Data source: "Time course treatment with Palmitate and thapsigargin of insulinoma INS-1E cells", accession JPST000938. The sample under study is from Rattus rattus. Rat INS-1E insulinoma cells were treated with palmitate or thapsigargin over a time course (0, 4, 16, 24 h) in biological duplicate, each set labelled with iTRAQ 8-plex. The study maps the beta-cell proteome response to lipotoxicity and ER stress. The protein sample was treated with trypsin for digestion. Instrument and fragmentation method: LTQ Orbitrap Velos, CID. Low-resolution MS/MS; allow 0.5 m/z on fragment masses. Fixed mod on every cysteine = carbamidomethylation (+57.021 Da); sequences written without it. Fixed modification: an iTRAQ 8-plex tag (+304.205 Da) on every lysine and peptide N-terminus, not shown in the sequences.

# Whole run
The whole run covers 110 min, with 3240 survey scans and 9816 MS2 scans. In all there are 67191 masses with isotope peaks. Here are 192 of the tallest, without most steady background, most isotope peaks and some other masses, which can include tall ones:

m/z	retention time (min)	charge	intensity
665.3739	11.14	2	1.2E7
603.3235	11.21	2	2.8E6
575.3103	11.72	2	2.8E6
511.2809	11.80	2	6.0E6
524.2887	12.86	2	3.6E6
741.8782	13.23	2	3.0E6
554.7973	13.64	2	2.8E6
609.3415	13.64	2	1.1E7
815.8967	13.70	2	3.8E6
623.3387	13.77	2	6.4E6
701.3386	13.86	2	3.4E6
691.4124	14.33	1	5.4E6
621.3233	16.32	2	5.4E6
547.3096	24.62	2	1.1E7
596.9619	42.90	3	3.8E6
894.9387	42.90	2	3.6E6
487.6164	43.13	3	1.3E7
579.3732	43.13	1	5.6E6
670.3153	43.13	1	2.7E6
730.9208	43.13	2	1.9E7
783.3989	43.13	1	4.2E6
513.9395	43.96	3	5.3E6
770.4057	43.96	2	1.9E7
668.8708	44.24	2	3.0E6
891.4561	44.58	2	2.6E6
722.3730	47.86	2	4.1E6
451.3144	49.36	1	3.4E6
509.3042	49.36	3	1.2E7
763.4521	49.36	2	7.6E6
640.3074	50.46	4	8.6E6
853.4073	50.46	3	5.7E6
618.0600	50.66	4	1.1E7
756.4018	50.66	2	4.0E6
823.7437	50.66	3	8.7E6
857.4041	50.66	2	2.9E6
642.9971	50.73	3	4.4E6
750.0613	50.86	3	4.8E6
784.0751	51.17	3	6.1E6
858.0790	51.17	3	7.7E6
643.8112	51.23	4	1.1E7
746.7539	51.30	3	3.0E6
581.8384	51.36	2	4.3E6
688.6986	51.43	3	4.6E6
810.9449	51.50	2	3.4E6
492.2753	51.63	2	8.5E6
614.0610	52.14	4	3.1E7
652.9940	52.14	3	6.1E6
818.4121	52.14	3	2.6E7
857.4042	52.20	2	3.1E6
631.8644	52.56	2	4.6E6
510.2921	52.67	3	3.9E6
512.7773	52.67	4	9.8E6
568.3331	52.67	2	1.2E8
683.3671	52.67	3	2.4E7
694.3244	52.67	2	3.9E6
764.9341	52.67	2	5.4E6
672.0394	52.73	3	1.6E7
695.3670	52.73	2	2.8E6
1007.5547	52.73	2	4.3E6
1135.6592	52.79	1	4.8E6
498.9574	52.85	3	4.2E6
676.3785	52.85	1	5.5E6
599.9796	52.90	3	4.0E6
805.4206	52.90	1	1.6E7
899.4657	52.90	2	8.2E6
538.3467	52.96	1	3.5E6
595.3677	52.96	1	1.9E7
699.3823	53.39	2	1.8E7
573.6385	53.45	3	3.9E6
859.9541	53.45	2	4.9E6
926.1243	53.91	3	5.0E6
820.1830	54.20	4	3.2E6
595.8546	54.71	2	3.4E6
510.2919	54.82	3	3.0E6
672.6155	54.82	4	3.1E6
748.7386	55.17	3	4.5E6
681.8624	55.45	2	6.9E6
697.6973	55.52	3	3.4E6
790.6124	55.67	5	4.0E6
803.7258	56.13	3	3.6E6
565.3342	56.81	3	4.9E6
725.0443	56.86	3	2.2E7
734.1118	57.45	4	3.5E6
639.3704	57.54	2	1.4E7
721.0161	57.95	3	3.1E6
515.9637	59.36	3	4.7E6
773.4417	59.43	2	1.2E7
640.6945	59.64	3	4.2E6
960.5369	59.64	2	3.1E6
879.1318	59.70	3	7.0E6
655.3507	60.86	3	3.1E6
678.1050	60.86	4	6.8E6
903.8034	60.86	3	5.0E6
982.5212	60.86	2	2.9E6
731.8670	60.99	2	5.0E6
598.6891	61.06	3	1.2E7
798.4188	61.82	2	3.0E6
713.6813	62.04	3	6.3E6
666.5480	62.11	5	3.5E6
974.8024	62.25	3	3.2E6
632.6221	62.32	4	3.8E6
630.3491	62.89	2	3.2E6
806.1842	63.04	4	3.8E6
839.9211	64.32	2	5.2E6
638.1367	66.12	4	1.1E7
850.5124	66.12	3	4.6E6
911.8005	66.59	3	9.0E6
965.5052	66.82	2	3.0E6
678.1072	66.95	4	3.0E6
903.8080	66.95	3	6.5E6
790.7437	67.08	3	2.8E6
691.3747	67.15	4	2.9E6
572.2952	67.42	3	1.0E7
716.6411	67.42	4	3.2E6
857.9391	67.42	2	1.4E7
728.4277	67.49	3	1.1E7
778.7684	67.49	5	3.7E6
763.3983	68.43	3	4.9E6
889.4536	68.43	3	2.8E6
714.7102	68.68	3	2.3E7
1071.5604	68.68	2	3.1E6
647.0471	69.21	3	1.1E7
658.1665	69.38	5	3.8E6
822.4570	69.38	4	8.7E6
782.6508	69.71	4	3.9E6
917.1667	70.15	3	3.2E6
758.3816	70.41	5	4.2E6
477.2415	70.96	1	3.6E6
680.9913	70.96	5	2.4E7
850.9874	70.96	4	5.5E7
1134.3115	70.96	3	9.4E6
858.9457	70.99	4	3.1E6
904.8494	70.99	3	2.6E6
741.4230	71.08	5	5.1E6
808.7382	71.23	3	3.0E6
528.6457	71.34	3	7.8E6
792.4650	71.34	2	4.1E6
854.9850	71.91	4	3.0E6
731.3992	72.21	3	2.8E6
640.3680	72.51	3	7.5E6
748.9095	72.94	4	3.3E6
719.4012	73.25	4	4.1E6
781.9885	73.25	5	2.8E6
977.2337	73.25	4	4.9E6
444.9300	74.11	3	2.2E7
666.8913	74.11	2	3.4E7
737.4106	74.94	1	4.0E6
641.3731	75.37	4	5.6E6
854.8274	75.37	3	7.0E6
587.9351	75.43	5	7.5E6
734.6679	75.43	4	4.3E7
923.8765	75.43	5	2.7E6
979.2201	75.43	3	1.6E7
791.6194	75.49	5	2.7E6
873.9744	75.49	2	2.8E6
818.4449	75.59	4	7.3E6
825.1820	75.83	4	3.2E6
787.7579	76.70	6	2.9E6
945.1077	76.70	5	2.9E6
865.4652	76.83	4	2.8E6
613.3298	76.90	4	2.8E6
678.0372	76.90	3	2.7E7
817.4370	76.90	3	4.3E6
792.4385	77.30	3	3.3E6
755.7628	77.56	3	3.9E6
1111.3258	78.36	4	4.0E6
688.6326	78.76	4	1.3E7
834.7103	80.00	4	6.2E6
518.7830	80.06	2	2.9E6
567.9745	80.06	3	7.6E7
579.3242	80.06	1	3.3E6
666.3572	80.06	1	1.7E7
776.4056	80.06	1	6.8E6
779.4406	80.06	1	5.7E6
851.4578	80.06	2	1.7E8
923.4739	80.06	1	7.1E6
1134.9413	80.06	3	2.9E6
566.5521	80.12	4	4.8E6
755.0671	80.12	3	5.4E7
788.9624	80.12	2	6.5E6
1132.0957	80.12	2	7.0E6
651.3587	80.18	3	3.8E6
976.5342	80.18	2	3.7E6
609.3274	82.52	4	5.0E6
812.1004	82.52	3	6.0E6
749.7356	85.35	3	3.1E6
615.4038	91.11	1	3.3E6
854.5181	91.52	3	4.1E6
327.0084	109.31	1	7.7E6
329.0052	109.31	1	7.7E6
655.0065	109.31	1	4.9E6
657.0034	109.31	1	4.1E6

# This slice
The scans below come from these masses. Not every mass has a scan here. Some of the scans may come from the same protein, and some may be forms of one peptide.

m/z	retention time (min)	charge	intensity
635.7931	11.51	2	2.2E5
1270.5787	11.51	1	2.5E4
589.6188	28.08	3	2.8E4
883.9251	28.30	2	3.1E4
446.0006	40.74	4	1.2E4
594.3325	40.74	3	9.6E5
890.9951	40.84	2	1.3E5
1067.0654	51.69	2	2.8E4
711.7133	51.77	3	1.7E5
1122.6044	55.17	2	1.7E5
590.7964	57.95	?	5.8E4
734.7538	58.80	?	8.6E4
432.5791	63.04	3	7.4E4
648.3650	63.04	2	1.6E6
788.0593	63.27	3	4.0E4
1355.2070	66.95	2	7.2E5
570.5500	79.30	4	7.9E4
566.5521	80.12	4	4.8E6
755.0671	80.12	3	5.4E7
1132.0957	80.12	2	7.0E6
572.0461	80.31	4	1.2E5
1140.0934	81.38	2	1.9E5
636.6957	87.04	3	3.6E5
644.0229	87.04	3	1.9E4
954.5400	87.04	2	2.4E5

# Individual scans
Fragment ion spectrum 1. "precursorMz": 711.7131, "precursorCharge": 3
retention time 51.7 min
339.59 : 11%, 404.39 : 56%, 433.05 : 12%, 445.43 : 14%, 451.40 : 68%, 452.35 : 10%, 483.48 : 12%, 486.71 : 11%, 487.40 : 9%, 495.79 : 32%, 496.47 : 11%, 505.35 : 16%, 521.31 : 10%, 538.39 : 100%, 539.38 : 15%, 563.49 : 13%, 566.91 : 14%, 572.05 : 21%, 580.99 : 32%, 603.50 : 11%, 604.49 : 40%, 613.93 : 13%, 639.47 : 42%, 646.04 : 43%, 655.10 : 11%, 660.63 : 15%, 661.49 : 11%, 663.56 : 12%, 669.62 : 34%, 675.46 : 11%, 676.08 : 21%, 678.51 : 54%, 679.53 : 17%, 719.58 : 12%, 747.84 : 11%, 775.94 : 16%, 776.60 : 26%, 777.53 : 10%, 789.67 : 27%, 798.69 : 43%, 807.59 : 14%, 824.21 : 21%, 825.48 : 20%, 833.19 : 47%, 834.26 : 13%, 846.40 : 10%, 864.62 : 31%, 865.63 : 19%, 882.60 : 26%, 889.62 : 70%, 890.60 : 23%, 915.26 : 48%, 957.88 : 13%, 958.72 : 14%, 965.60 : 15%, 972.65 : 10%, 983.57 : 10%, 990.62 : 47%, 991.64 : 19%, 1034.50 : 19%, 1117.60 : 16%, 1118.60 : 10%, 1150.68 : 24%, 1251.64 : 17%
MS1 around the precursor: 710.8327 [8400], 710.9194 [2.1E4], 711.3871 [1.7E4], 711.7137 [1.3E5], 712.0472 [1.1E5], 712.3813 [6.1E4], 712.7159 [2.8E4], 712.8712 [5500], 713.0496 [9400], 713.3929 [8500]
Peptide call: VTVGDITCTGEGTSK (prob. 99%)
Protein: Interferon-inducible double-stranded RNA-dependent protein kinase activator A (Prkra, Q4V8C7, Rattus norvegicus)
Peaks accounted for:
- 538.39: y2
- 889.62: b6
- 451.40: y1
- 404.39: b1
- 678.51: y4-H2O
- 833.19: b14-H2O^2
- 990.62: b7
- 646.04: b10-H2O^2
- 798.69: b13^2
- 639.47: y3
- 604.49: b3
- 495.79: b7^2
- 789.67: b13-H2O^2
- 776.60: b5
- 882.60: y6
- 1150.68: b8
- 890.60: b6 M+1
- 825.48: y5
- 991.64: b7 M+1
- 1251.64: b9
- 505.35: b2
- 965.60: y7-H2O
- 539.38: y2 M+1
- 566.91: b8-H2O^2
- 563.49: y8-H2O^2
- 483.48: y7-H2O^2
- 719.58: b11^2
- 655.10: b10^2
- 983.57: y7
- 972.65: b7-H2O
- 452.35: y1 M+1
- 777.53: b5 M+1

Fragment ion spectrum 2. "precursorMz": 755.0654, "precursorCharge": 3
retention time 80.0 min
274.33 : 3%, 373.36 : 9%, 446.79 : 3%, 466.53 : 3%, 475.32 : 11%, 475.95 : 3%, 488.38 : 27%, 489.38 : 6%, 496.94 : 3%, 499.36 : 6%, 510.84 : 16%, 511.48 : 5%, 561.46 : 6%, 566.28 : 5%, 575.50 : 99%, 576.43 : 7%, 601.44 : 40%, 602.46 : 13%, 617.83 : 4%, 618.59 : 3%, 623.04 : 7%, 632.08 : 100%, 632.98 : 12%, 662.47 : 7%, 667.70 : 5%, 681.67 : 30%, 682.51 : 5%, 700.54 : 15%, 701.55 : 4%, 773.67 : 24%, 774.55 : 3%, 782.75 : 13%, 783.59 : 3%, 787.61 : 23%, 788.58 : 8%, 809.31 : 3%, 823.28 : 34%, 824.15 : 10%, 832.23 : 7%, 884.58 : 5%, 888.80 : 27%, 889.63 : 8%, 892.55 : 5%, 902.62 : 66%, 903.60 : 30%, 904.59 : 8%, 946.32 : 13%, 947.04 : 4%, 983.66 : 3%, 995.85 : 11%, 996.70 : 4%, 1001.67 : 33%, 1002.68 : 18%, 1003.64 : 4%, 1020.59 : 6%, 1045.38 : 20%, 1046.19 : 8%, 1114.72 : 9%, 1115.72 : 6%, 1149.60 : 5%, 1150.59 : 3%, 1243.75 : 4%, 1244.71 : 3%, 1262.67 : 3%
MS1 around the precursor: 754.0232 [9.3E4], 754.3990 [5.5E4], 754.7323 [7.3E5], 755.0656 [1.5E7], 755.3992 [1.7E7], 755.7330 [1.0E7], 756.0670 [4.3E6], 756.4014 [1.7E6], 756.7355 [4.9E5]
Peptide call: GHYTEGAELVDSVLDVVR (prob. 99%)
Protein: Tubulin beta-5 chain (Tubb5, P69897, Rattus norvegicus) (or a close relative)
Peaks accounted for:
- 632.08: b9^2
- 575.50: b8^2
- 902.62: y8
- 601.44: y5
- 823.28: b13-H2O^2
- 1001.67: y9
- 681.67: b10^2
- 903.60: y8 M+1
- 488.38: y4
- 888.80: b14^2
- 773.67: b12-H2O^2
- 787.61: y7
- 1045.38: b17^2
- 1002.68: y9 M+1
- 510.84: b7^2
- 700.54: y6
- 782.75: b12^2
- 946.32: b15^2
- 602.46: y5 M+1
- 995.85: b16^2
- 475.32: b6^2
- 373.36: y3
- 1114.72: y10
- 788.58: y7 M+1
- 662.47: b3
- 832.23: b13^2
- 489.38: y4 M+1
- 1115.72: y10 M+1
- 1020.59: b7
- 499.36: b2
- 892.55: b5
- 1149.60: b8
- 884.58: y8-H2O
- 701.55: y6 M+1
- 1243.75: y11
- 983.66: y9-H2O
- 274.33: y2
- 1262.67: b9
- 1150.59: b8 M+1
- 446.79: b5^2

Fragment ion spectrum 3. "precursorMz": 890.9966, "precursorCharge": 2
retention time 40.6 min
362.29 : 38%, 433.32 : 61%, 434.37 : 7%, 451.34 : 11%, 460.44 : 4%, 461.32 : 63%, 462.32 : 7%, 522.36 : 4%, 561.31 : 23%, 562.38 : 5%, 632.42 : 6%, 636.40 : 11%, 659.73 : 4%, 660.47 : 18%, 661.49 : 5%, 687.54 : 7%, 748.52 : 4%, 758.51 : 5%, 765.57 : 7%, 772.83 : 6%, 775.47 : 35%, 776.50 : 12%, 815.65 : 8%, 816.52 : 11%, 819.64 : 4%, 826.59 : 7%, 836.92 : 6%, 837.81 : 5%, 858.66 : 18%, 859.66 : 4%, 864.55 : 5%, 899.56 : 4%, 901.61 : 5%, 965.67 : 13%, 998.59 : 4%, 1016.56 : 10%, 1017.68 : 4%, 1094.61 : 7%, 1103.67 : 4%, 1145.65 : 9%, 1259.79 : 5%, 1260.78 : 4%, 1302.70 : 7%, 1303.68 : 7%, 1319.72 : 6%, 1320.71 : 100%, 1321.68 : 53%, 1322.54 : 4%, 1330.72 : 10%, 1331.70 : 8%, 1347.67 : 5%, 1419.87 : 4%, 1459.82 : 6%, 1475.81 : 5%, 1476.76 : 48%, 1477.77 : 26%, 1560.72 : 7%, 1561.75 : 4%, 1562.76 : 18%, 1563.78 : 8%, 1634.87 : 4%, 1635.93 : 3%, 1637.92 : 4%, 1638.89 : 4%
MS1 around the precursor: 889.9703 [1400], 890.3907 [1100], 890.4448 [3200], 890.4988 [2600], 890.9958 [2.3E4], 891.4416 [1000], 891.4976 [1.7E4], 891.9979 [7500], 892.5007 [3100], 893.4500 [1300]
Peptide call: GVPEETVENAK (prob. 99%)
Protein: ATP-dependent RNA helicase (Ddx18, Q5XHY0, Rattus norvegicus)
Peaks accounted for:
- 1320.71: y9
- 461.32: b2
- 433.32: a2 or y1-H2O
- 1321.68: y9 M+1
- 362.29: b1
- 965.67: y6
- 636.40: y3
- 451.34: y1
- 816.52: b5
- 1016.56: b7
- 1330.72: b10
- 1145.65: b8
- 1331.70: b10 M+1
- 1094.61: y7
- 687.54: b4
- 765.57: y4
- 462.32: b2 M+1
- 1303.68: y9-NH3
- 864.55: y5
- 1259.79: b9
- 899.56: b6-H2O
- 522.36: y2
- 1017.68: b7 M+1
- 1419.87: y10
- 1260.78: b9 M+1
- 998.59: b7-H2O
- 748.52: y4-NH3

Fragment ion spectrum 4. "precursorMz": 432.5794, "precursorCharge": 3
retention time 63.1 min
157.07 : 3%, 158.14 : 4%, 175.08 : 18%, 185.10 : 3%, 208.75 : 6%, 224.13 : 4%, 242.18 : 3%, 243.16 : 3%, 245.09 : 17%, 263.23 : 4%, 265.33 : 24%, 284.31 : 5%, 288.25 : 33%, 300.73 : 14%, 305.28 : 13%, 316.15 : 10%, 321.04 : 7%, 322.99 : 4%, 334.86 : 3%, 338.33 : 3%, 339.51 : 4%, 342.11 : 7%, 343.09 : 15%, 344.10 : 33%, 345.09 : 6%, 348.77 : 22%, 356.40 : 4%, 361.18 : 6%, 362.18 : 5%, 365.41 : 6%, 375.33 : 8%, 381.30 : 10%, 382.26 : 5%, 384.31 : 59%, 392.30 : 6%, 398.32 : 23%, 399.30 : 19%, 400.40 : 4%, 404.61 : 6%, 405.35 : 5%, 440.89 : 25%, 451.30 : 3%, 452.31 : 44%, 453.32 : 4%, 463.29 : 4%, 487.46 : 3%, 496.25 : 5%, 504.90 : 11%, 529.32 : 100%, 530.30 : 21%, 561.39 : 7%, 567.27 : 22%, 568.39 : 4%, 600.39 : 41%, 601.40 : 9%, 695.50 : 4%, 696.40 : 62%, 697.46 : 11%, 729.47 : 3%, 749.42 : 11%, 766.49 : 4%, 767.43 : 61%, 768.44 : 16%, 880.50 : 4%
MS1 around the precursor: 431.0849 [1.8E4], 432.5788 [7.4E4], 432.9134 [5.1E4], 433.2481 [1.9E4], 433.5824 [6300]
Peptide call: FDEAIQLR (prob. 99%)
Protein: ATP-dependent 6-phosphofructokinase, liver type (Pfkl, P30835, Rattus norvegicus)
Peaks accounted for:
- 529.32: y4
- 696.40: b3
- 767.43: b4
- 384.31: b4^2
- 452.31: b1
- 600.39: y5
- 288.25: y2
- 440.89: b5^2
- 265.33: y4^2
- 398.32: y3-H2O
- 348.77: b3^2
- 567.27: b2
- 530.30: y4 M+1
- 175.08: y1
- 768.44: b4 M+1
- 300.73: y5^2
- 697.46: b3 M+1
- 749.42: b4-H2O
- 504.90: b6^2
- 601.40: y5 M+1
- 375.33: b4-H2O^2
- 561.39: b7^2
- 365.41: y6^2
- 453.32: b1 M+1
- 158.14: y1-NH3
- 880.50: b5
- 568.39: b2 M+1
- 729.47: y6

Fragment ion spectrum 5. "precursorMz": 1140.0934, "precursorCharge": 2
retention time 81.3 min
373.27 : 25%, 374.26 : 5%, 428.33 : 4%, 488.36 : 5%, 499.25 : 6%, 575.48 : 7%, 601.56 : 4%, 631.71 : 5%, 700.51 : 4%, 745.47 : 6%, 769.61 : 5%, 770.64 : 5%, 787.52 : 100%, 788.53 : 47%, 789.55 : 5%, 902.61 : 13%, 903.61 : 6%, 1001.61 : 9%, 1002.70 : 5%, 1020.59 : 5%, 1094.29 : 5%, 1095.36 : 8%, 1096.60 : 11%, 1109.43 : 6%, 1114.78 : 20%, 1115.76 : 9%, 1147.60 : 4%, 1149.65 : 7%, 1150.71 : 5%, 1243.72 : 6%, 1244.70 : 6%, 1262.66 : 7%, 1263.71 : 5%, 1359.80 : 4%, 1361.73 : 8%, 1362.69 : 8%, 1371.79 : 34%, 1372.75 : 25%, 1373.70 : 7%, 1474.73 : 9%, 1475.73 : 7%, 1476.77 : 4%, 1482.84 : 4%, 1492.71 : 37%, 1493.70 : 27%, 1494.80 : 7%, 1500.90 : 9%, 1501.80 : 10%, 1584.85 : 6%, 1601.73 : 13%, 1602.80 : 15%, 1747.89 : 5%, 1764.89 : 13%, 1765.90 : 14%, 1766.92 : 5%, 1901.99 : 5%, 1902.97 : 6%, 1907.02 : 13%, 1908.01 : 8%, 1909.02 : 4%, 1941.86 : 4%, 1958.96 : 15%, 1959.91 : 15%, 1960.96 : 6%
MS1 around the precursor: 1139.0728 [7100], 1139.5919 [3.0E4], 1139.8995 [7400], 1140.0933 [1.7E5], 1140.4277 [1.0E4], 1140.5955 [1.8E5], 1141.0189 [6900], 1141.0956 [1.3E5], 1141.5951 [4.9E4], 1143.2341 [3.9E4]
Relative to scan 2, this peptide measures about 16.00 Da heavier. Shared peaks include scan 2's y4, y5, y6, y7, y8, y9, y10 and y11.
Peptide call: GH[+15.9949]YTEGAELVDSVLDVVR (prob. 70%)
Protein: Tubulin beta-5 chain (Tubb5, P69897, Rattus norvegicus) (or a close relative), if the peptide is right
Peaks accounted for:
- 787.52: y7
- 788.53: y7 M+1
- 1492.71: b11
- 1371.79: y13
- 1493.70: b11 M+1
- 1372.75: y13 M+1
- 373.27: y3
- 1114.78: y10
- 1602.80: y15 M+1
- 1765.90: y16 M+1
- 1764.89: y16
- 1907.02: b15
- 902.61: y8
- 1601.73: y15
- 1096.60: y10-H2O
- 1501.80: y14 M+1
- 1001.61: y9
- 1115.76: y10 M+1
- 1474.73: b11-H2O
- 1500.90: y14
- 1908.01: b15 M+1
- 1475.73: b11-H2O M+1
- 1584.85: y15-NH3
- 1243.72: y11
- 903.61: y8 M+1
- 1244.70: y11 M+1
- 769.61: y7-H2O
- 1747.89: y16-NH3
- 1002.70: y9 M+1
- 488.36: y4
- 374.26: y3 M+1
- 700.51: y6
- 1482.84: y14-H2O
- 601.56: y5
- 1147.60: b8-H2O
- 1359.80: b10-H2O

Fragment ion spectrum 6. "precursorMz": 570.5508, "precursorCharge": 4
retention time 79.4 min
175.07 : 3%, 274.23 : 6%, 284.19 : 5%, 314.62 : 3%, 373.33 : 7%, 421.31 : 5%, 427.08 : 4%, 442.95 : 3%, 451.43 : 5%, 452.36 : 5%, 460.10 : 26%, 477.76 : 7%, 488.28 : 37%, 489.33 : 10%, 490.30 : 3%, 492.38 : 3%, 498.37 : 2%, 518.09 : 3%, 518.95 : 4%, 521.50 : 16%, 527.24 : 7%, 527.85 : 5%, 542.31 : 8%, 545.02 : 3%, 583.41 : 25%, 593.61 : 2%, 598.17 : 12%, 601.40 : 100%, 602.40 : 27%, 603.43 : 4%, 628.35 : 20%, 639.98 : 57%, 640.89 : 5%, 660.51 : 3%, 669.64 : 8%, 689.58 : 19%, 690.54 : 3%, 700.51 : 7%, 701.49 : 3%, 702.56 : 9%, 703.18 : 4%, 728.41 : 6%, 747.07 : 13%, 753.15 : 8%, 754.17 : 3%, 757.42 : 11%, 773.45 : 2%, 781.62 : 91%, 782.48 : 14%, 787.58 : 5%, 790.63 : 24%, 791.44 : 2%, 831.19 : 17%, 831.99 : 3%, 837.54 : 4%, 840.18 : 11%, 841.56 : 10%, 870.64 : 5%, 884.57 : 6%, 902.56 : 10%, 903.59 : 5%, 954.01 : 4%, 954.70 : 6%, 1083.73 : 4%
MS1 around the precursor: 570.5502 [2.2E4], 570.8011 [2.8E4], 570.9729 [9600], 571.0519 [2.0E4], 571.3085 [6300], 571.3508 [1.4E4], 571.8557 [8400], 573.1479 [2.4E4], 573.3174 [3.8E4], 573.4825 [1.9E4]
Compared with scan 2, the neutral mass is about 16.00 Da heavier. Recurring here: scan 2's y2, y3, y4, y5, y6, y7 and y8. Shifted by that mass, divided by the ion's charge: that scan's b9^2 to 639.98, b10^2 to 689.58, b12^2 to 790.63, b13^2 to 840.18, b15^2 to 954.01.
Peptide call: GH[+15.9949]YTEGAELVDSVLDVVR (prob. 70%)
Protein: Tubulin beta-5 chain (Tubb5, P69897, Rattus norvegicus) (or a close relative), if the peptide is right
Peaks accounted for:
- 601.40: y5
- 781.62: b12-H2O^2
- 639.98: b9^2
- 488.28: y4
- 602.40: y5 M+1
- 583.41: b8^2 or y5-H2O
- 790.63: b12^2
- 689.58: b10^2
- 831.19: b13-H2O^2
- 747.07: b11^2
- 840.18: b13^2
- 489.33: y4 M+1
- 902.56: y8
- 700.51: y6
- 373.33: y3
- 274.23: y2
- 884.57: y8-H2O
- 787.58: y7
- 903.59: y8 M+1
- 954.01: b15^2
- 701.49: y6 M+1
- 175.07: y1

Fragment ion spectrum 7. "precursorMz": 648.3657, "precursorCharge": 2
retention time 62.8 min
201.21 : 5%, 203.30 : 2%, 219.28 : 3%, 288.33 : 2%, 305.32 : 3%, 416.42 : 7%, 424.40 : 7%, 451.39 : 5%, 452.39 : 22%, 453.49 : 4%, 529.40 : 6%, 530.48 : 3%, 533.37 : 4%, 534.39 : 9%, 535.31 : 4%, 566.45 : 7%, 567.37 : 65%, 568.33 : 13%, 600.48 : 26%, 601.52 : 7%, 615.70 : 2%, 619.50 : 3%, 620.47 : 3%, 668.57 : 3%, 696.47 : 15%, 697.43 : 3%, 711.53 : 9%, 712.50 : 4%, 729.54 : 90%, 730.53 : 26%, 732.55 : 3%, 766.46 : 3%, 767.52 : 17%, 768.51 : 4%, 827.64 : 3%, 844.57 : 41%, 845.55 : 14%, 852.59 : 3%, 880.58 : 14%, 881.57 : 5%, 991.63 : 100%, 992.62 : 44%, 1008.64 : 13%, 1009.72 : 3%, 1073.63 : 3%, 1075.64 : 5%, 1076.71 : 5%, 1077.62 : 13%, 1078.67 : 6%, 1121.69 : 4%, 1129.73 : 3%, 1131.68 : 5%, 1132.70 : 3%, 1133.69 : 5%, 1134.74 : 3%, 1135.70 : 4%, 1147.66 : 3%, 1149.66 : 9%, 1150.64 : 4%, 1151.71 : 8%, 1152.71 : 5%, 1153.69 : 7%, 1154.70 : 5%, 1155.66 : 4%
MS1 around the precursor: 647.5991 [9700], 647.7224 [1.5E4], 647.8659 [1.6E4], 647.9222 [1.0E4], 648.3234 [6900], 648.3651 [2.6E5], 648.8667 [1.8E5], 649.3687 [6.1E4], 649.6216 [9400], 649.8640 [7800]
The same neutral mass as scan 4, in a different charge state and at about the same time. Recurring here: scan 4's b2, b3, b4, b5, y2, y4, y5 and y6.
Peptide call: FDEAIQLR (prob. 99%)
Protein: ATP-dependent 6-phosphofructokinase, liver type (Pfkl, P30835, Rattus norvegicus)
Peaks accounted for:
- 991.63: b6-NH3
- 729.54: y6
- 567.37: b2
- 992.62: b6-NH3 M+1
- 844.57: y7
- 730.53: y6 M+1
- 600.48: y5
- 452.39: b1
- 767.52: b4
- 696.47: b3
- 845.55: y7 M+1
- 880.58: b5
- 568.33: b2 M+1
- 1008.64: b6
- 711.53: y6-H2O
- 424.40: a1
- 416.42: y3
- 601.52: y5 M+1
- 529.40: y4
- 881.57: b5 M+1
- 768.51: b4 M+1
- 1121.69: b7
- 453.49: b1 M+1
- 668.57: a3
- 697.43: b3 M+1
- 1009.72: b6 M+1
- 852.59: a5
- 530.48: y4 M+1
- 288.33: y2

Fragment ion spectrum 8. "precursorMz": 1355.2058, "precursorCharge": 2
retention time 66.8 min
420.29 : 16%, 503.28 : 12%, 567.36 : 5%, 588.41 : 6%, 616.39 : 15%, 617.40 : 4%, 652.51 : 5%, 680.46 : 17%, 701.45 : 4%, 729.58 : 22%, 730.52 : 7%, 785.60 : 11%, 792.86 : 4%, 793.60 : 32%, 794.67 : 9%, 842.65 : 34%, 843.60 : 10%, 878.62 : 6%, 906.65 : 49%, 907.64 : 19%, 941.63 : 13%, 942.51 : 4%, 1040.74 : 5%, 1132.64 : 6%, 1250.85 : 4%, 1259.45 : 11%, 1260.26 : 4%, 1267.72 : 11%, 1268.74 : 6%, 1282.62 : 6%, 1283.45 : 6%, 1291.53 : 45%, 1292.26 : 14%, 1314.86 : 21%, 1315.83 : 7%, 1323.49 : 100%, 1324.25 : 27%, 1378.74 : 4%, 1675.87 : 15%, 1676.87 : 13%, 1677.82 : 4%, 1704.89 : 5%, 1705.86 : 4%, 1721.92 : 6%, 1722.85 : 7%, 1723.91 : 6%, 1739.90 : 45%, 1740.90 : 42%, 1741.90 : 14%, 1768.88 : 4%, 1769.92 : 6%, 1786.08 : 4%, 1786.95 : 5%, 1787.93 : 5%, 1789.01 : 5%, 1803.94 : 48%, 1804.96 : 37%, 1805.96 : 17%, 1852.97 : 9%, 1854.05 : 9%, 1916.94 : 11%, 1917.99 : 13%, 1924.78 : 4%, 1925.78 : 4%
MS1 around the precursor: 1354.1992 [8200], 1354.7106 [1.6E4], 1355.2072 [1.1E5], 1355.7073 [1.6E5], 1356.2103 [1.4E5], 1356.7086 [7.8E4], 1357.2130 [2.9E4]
Peptide call: unidentified

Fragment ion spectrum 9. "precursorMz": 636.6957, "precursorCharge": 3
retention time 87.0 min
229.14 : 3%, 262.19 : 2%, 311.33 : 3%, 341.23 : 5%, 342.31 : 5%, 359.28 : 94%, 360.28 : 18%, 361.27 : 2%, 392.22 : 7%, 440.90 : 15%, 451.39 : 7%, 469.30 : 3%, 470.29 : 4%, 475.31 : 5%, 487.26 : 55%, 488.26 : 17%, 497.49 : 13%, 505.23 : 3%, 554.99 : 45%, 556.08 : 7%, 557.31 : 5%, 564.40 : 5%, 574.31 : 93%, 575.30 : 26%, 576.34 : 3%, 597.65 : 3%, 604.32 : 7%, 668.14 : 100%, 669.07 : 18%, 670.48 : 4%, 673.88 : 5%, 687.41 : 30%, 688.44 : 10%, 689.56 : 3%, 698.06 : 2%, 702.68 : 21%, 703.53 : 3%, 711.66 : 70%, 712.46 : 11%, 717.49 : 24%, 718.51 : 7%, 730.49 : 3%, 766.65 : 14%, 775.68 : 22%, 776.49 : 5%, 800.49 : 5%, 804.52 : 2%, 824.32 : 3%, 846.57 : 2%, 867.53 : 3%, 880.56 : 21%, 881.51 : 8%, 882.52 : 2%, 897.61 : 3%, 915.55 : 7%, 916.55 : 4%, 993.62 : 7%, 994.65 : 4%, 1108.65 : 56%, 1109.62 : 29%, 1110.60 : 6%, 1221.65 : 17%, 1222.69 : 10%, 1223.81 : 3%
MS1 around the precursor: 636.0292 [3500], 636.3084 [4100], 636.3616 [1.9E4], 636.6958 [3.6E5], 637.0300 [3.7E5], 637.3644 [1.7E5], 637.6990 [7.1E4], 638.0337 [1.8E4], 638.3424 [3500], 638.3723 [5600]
Peptide call: GLELYLDLLSQPSR (prob. 99%)
Protein: Glutathione S-transferase theta-2 (Gstt2, P30713, Rattus norvegicus)
Peaks accounted for:
- 668.14: b9^2
- 359.28: y3
- 574.31: y5
- 711.66: b10^2
- 1108.65: b7
- 487.26: y4
- 554.99: b7^2
- 687.41: y6
- 1109.62: b7 M+1
- 575.30: y5 M+1
- 717.49: b4
- 775.68: b11^2
- 880.56: b5
- 702.68: b10-H2O^2
- 360.28: y3 M+1
- 488.26: y4 M+1
- 1221.65: b8
- 440.90: b5^2
- 766.65: b11-H2O^2
- 497.49: b6^2
- 688.44: y6 M+1
- 1222.69: b8 M+1
- 881.51: b5 M+1
- 604.32: b3
- 993.62: b6
- 718.51: b4 M+1
- 915.55: y8
- 475.31: b2
- 341.23: y3-H2O
- 800.49: y7
- 994.65: b6 M+1
- 470.29: y4-NH3
- 670.48: y6-NH3
- 916.55: y8 M+1
- 469.30: y4-H2O
- 867.53: b13^2
- 262.19: y2

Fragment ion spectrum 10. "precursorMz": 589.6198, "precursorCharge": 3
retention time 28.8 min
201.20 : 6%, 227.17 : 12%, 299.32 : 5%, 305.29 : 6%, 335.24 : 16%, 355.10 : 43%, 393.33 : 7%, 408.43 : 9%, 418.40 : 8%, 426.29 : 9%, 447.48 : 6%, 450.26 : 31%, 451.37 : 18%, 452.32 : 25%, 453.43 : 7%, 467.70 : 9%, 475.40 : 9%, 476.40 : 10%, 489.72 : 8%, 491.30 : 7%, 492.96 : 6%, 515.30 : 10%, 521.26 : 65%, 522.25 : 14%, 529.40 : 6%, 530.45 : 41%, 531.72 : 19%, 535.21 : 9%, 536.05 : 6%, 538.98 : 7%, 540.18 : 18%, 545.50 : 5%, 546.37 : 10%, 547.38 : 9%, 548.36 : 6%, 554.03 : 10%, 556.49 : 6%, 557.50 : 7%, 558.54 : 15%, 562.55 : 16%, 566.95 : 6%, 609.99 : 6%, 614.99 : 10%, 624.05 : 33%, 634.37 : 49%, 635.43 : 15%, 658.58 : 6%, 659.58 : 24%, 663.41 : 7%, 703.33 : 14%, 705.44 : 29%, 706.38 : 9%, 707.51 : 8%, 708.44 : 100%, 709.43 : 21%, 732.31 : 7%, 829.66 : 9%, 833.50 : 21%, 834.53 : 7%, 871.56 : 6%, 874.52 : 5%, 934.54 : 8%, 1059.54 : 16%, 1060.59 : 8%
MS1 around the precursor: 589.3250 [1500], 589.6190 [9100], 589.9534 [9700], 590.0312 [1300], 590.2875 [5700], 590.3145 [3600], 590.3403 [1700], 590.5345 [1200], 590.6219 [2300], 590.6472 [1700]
Peptide call: M[+15.9949]QQPEQALADCR (prob. 99%)
Protein: E3 ubiquitin-protein ligase CHIP (Stub1, A6HD62, Rattus norvegicus)
Peaks accounted for:
- 708.44: b3
- 521.26: y4
- 634.37: y5
- 530.45: y9^2
- 624.05: b8^2
- 450.26: y3
- 705.44: y6
- 452.32: b1
- 659.58: b9^2
- 833.50: y7
- 709.43: b3 M+1
- 531.72: b6^2
- 335.24: y2
- 1059.54: y9
- 558.54: b7-H2O^2
- 635.43: y5 M+1
- 522.25: y4 M+1
- 614.99: b8-H2O^2
- 706.38: y6 M+1
- 408.43: y7-H2O^2
- 1060.59: y9 M+1
- 934.54: b5
- 834.53: y7 M+1
- 453.43: b1 M+1
- 658.58: y11^2

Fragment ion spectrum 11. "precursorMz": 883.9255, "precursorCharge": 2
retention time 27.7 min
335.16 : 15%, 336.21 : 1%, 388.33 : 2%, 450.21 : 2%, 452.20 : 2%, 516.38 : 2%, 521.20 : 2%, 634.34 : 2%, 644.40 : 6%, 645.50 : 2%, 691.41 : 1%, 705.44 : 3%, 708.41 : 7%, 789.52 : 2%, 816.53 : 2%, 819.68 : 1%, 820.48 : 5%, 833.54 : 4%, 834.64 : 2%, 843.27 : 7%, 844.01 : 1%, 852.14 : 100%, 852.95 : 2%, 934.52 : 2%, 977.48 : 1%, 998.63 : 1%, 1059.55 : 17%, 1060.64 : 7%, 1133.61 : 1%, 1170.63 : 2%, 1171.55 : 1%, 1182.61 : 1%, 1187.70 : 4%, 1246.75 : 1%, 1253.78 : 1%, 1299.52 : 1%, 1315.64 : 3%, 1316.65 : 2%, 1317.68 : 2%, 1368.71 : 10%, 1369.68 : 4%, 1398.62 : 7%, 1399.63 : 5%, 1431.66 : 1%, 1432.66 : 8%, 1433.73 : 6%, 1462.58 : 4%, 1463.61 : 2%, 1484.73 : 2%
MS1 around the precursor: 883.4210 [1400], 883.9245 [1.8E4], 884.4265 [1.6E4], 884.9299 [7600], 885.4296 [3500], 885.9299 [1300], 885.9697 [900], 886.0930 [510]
Same neutral mass as scan 10, at another charge. Shared peaks include that scan's b5, y2, y3, y4, y5, y6, y7 and y9.
Peptide call: M[+15.9949]QQPEQALADCR (prob. 99%)
Protein: E3 ubiquitin-protein ligase CHIP (Stub1, A6HD62, Rattus norvegicus)
Peaks accounted for:
- 1059.55: y9
- 335.16: y2
- 1432.66: b10
- 1060.64: y9 M+1
- 708.41: b3
- 1433.73: b10 M+1
- 833.54: y7
- 1187.70: y10
- 705.44: y6
- 1315.64: y11
- 450.21: y3
- 934.52: b5
- 834.64: y7 M+1
- 1170.63: y10-NH3
- 521.20: y4
- 1316.65: y11 M+1
- 634.34: y5
- 1133.61: b7
- 691.41: b3-NH3
- 1171.55: y10-NH3 M+1

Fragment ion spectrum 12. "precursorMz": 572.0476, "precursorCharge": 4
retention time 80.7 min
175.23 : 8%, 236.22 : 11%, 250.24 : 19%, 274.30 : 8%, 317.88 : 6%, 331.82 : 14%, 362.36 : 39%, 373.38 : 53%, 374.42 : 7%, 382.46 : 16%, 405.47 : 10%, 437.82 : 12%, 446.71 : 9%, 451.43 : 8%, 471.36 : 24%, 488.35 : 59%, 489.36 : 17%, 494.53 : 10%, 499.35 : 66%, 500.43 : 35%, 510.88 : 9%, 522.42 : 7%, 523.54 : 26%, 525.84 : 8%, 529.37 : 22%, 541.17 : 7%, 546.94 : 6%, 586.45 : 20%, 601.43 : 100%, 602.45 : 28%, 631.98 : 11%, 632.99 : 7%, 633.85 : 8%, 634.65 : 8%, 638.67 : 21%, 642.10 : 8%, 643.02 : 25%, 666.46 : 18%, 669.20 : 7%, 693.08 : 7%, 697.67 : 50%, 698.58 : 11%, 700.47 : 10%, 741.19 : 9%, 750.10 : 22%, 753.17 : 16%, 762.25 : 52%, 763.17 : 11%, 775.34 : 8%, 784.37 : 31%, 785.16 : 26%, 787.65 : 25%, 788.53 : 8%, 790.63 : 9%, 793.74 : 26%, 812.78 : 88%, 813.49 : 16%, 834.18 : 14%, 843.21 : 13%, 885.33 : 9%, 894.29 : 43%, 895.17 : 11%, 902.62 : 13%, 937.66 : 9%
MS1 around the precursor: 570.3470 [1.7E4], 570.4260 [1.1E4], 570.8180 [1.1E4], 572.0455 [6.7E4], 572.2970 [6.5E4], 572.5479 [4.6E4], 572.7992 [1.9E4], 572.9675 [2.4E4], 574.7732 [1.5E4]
Relative to scan 2, the neutral mass is about 21.99 Da heavier. The peaks in common include that scan's b7^2, y2, y3, y4, y5, y6, y7 and y8. Moved by the same mass, divided by the ion's charge: that scan's b8^2 to 586.45, b9^2 to 643.02, b12^2 to 793.74, b13^2 to 843.21.
Peptide call: GHYTEGAELVDSVLDVVR with a sodium ion in place of a proton (+21.982 Da); the site is not settled (prob. 90%)
Protein: Tubulin beta-5 chain (Tubb5, P69897, Rattus norvegicus) (or a close relative)
Peaks accounted for:
- 601.43: y5
- 812.78: y15^2
- 499.35: b2
- 488.35: y4
- 373.38: y3
- 762.25: y14^2
- 697.67: y13^2
- 894.29: y16^2
- 362.36: b1
- 602.45: y5 M+1
- 793.74: b12^2
- 787.65: y7
- 643.02: b9^2
- 471.36: a2 or y4-NH3
- 750.10: b11^2
- 586.45: b8^2
- 250.24: b2^2
- 489.36: y4 M+1
- 382.46: b4^2
- 331.82: b3^2
- 834.18: b13-H2O^2
- 902.62: y8
- 843.21: b13^2
- 700.47: y6
- 510.88: b7^2
- 274.30: y2
- 788.53: y7 M+1
- 175.23: y1
- 669.20: y12^2
- 374.42: y3 M+1

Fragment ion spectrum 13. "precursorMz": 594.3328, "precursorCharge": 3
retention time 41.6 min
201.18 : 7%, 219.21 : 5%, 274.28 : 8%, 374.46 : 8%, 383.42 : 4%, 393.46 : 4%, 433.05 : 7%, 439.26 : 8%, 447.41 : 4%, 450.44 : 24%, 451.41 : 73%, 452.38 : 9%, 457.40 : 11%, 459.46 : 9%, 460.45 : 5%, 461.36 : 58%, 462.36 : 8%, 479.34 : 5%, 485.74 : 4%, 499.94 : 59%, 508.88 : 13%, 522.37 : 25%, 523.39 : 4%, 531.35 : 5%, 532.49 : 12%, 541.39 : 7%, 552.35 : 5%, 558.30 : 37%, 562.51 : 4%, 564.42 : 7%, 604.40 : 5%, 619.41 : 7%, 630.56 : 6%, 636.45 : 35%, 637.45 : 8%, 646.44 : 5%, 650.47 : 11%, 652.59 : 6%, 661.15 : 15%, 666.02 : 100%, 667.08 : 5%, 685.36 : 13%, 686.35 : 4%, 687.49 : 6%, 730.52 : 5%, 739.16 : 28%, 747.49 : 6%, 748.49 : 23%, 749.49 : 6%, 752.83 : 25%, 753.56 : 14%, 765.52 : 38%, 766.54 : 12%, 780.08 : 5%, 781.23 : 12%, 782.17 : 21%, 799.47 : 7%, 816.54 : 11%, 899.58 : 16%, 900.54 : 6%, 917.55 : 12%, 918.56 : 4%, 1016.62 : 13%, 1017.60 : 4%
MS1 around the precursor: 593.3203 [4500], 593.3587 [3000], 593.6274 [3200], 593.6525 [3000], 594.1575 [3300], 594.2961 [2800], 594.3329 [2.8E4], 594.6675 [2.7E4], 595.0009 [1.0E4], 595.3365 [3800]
Same neutral mass as scan 3, at another charge. Recurring here: scan 3's b2, b4, b5, b7, y1, y2, y3 and y4.
Peptide call: GVPEETVENAK (prob. 99%)
Protein: ATP-dependent RNA helicase (Ddx18, Q5XHY0, Rattus norvegicus)
Peaks accounted for:
- 666.02: b10^2
- 451.41: y1
- 499.94: b7-H2O^2
- 461.36: b2
- 765.52: y4
- 558.30: b3
- 636.45: y3
- 522.37: y2
- 450.44: b6-H2O^2
- 748.49: y4-NH3
- 899.58: b6-H2O
- 661.15: y9^2
- 508.88: b7^2
- 1016.62: b7
- 917.55: b6
- 766.54: y4 M+1
- 816.54: b5
- 452.38: y1 M+1
- 459.46: b6^2
- 462.36: b2 M+1
- 637.45: y3 M+1
- 433.05: y5^2
- 564.42: b8-H2O^2
- 619.41: y3-NH3
- 749.49: y4-NH3 M+1
- 630.56: b9^2
- 900.54: b6-H2O M+1
- 687.49: b4
- 747.49: y4-H2O
- 383.42: y4^2
- 1017.60: b7 M+1
- 918.56: b6 M+1
- 523.39: y2 M+1

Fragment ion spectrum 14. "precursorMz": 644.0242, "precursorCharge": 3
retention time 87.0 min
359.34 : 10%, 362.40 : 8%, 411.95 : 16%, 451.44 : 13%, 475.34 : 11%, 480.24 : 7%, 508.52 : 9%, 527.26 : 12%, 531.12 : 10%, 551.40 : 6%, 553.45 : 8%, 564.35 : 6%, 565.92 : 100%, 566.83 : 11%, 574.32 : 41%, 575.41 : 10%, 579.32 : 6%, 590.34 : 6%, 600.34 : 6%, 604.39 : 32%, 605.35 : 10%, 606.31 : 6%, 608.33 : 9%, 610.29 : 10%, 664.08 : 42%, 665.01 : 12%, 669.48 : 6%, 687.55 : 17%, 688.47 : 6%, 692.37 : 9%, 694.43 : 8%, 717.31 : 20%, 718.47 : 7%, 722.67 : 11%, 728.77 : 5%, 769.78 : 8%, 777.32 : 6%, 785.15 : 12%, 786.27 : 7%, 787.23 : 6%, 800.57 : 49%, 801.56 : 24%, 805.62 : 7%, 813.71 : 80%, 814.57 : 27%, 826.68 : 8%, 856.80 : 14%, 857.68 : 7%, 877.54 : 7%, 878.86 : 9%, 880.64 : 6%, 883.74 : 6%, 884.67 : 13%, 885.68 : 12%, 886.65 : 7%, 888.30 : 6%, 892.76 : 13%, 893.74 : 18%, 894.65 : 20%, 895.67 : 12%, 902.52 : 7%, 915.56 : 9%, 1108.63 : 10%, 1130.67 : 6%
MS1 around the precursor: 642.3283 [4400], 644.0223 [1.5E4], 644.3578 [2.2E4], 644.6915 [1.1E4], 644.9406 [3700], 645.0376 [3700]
Against scan 9, this peptide measures about 21.99 Da heavier. The peaks in common include scan 9's b2, b3, b5, y5, y6 and y7. Shifted by that mass, divided by the ion's charge: that scan's b7 to 1130.67, b7^2 to 565.92, b10^2 to 722.67.
Peptide call: GLELYLDLLSQPSR plus a sodium ion in place of a proton (+21.982 Da), site not determined (prob. 90%)
Protein: Glutathione S-transferase theta-2 (Gstt2, P30713, Rattus norvegicus)
Peaks accounted for:
- 565.92: b7^2
- 800.57: y7
- 664.08: y11^2
- 574.32: y5
- 604.39: b3
- 801.56: y7 M+1
- 687.55: y6
- 785.15: y13^2
- 475.34: b2
- 722.67: b10^2
- 359.34: y3 or b4^2
- 575.41: y5 M+1
- 605.35: b3 M+1
- 362.40: b1
- 1130.67: b7
- 669.48: y6-H2O
- 688.47: y6 M+1
- 880.64: b5

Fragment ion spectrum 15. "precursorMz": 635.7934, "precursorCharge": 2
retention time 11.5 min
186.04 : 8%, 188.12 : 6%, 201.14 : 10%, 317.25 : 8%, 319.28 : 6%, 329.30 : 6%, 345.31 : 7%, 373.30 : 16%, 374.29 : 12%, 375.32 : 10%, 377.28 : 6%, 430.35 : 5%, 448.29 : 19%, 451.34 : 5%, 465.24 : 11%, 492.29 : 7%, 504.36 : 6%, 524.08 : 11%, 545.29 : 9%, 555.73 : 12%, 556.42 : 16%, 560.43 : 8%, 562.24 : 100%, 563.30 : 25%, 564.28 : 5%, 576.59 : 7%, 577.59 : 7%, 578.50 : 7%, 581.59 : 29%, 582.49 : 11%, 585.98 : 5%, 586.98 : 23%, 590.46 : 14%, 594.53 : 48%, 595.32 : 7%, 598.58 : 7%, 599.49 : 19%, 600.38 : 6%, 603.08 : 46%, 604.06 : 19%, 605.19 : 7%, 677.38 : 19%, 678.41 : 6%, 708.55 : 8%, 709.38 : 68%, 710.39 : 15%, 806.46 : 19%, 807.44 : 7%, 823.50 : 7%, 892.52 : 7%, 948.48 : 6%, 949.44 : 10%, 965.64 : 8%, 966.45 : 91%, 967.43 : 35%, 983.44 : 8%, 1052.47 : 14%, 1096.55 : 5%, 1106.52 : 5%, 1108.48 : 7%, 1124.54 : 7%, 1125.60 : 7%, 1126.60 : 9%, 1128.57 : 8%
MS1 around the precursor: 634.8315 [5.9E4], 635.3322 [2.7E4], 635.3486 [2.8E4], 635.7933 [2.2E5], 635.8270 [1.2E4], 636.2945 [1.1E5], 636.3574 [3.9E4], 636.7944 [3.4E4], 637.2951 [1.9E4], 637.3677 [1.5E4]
Peptide call: CEDNCIR (prob. 99%)
Protein: Glutaryl-CoA dehydrogenase, mitochondrial (Gcdh, A6IY64, Rattus norvegicus)
Peaks accounted for:
- 562.24: y4
- 966.45: b5-NH3
- 709.38: b3
- 594.53: b2
- 967.43: b5-NH3 M+1
- 563.30: y4 M+1
- 806.46: y6
- 677.38: y5
- 448.29: y3
- 710.39: b3 M+1
- 465.24: b1
- 545.29: y4-NH3
- 983.44: b5
- 823.50: b4
- 807.44: y6 M+1
- 678.41: y5 M+1
- 430.35: y3-H2O
- 1096.55: b6

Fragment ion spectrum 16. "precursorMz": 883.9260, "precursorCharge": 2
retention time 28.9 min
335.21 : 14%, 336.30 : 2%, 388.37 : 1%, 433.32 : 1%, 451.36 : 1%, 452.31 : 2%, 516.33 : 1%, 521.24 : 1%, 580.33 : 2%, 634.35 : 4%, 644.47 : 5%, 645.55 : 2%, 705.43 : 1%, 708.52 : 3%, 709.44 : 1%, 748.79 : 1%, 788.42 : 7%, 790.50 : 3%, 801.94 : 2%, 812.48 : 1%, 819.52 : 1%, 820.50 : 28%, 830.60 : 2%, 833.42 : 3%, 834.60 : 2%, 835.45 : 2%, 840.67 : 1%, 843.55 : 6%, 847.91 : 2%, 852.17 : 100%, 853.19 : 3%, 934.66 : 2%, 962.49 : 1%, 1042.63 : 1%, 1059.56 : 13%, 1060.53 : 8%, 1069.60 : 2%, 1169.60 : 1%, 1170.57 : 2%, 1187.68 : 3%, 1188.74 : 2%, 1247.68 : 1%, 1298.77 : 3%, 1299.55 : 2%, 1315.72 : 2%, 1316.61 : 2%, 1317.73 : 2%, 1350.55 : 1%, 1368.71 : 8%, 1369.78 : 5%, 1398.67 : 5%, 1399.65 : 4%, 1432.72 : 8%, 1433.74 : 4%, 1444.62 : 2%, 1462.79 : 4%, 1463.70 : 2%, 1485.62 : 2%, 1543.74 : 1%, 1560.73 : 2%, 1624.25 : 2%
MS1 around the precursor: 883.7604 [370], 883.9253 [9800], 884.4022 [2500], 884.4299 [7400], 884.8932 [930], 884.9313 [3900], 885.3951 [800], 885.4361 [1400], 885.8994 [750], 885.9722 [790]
Same neutral mass as scan 10, in a different charge state and at about the same time. Shared peaks include that scan's b1, b3, y2, y4, y5, y7 and y9.
Peptide call: M[+15.9949]QQPEQALADCR (prob. 99%)
Protein: E3 ubiquitin-protein ligase CHIP (Stub1, A6HD62, Rattus norvegicus)
Peaks accounted for:
- 335.21: y2
- 1059.56: y9
- 1432.72: b10
- 1060.53: y9 M+1
- 788.42: b4-NH3
- 634.35: y5
- 1433.74: b10 M+1
- 708.52: b3
- 833.42: y7
- 1187.68: y10
- 1298.77: y11-NH3
- 452.31: b1
- 1188.74: y10 M+1
- 521.24: y4
- 709.44: b3 M+1

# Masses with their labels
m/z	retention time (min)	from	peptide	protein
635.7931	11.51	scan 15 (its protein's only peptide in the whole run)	CEDNCIR	Gcdh (rests on one peptide)
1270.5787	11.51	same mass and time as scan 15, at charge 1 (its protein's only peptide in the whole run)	CEDNCIR	Gcdh (rests on one peptide)
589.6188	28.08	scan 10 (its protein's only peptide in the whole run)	M[+15.9949]QQPEQALADCR	Stub1 (rests on one peptide)
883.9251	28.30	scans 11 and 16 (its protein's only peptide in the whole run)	M[+15.9949]QQPEQALADCR	Stub1 (rests on one peptide)
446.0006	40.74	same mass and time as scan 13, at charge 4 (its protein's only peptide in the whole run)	GVPEETVENAK	Ddx18 (rests on one peptide)
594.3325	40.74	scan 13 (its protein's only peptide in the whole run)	GVPEETVENAK	Ddx18 (rests on one peptide)
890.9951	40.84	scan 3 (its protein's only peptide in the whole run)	GVPEETVENAK	Ddx18 (rests on one peptide)
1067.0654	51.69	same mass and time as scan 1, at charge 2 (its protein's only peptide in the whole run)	VTVGDITCTGEGTSK	Prkra (rests on one peptide)
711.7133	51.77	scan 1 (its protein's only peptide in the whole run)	VTVGDITCTGEGTSK	Prkra (rests on one peptide)
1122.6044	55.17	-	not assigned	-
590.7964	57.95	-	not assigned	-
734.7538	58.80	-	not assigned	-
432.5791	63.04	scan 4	FDEAIQLR	Pfkl
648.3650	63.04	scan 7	FDEAIQLR	Pfkl
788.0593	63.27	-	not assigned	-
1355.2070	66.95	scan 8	not assigned	-
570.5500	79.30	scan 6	GH[+15.9949]YTEGAELVDSVLDVVR (uncertain)	Tubb5 (or a close relative), if the peptide is right
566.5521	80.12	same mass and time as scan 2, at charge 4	GHYTEGAELVDSVLDVVR	Tubb5 (or a close relative)
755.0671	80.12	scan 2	GHYTEGAELVDSVLDVVR	Tubb5 (or a close relative)
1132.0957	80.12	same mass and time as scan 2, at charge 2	GHYTEGAELVDSVLDVVR	Tubb5 (or a close relative)
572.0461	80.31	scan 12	GHYTEGAELVDSVLDVVR and a sodium ion in place of a proton (+21.982 Da), position not fixed by the fragments	Tubb5 (or a close relative)
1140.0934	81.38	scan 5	GH[+15.9949]YTEGAELVDSVLDVVR (uncertain)	Tubb5 (or a close relative), if the peptide is right
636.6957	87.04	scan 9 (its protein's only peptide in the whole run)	GLELYLDLLSQPSR	Gstt2 (rests on one peptide)
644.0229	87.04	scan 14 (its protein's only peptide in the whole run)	GLELYLDLLSQPSR plus a sodium ion in place of a proton (+21.982 Da), site not determined	Gstt2 (rests on one peptide)
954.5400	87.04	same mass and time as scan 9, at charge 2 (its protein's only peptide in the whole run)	GLELYLDLLSQPSR	Gstt2 (rests on one peptide)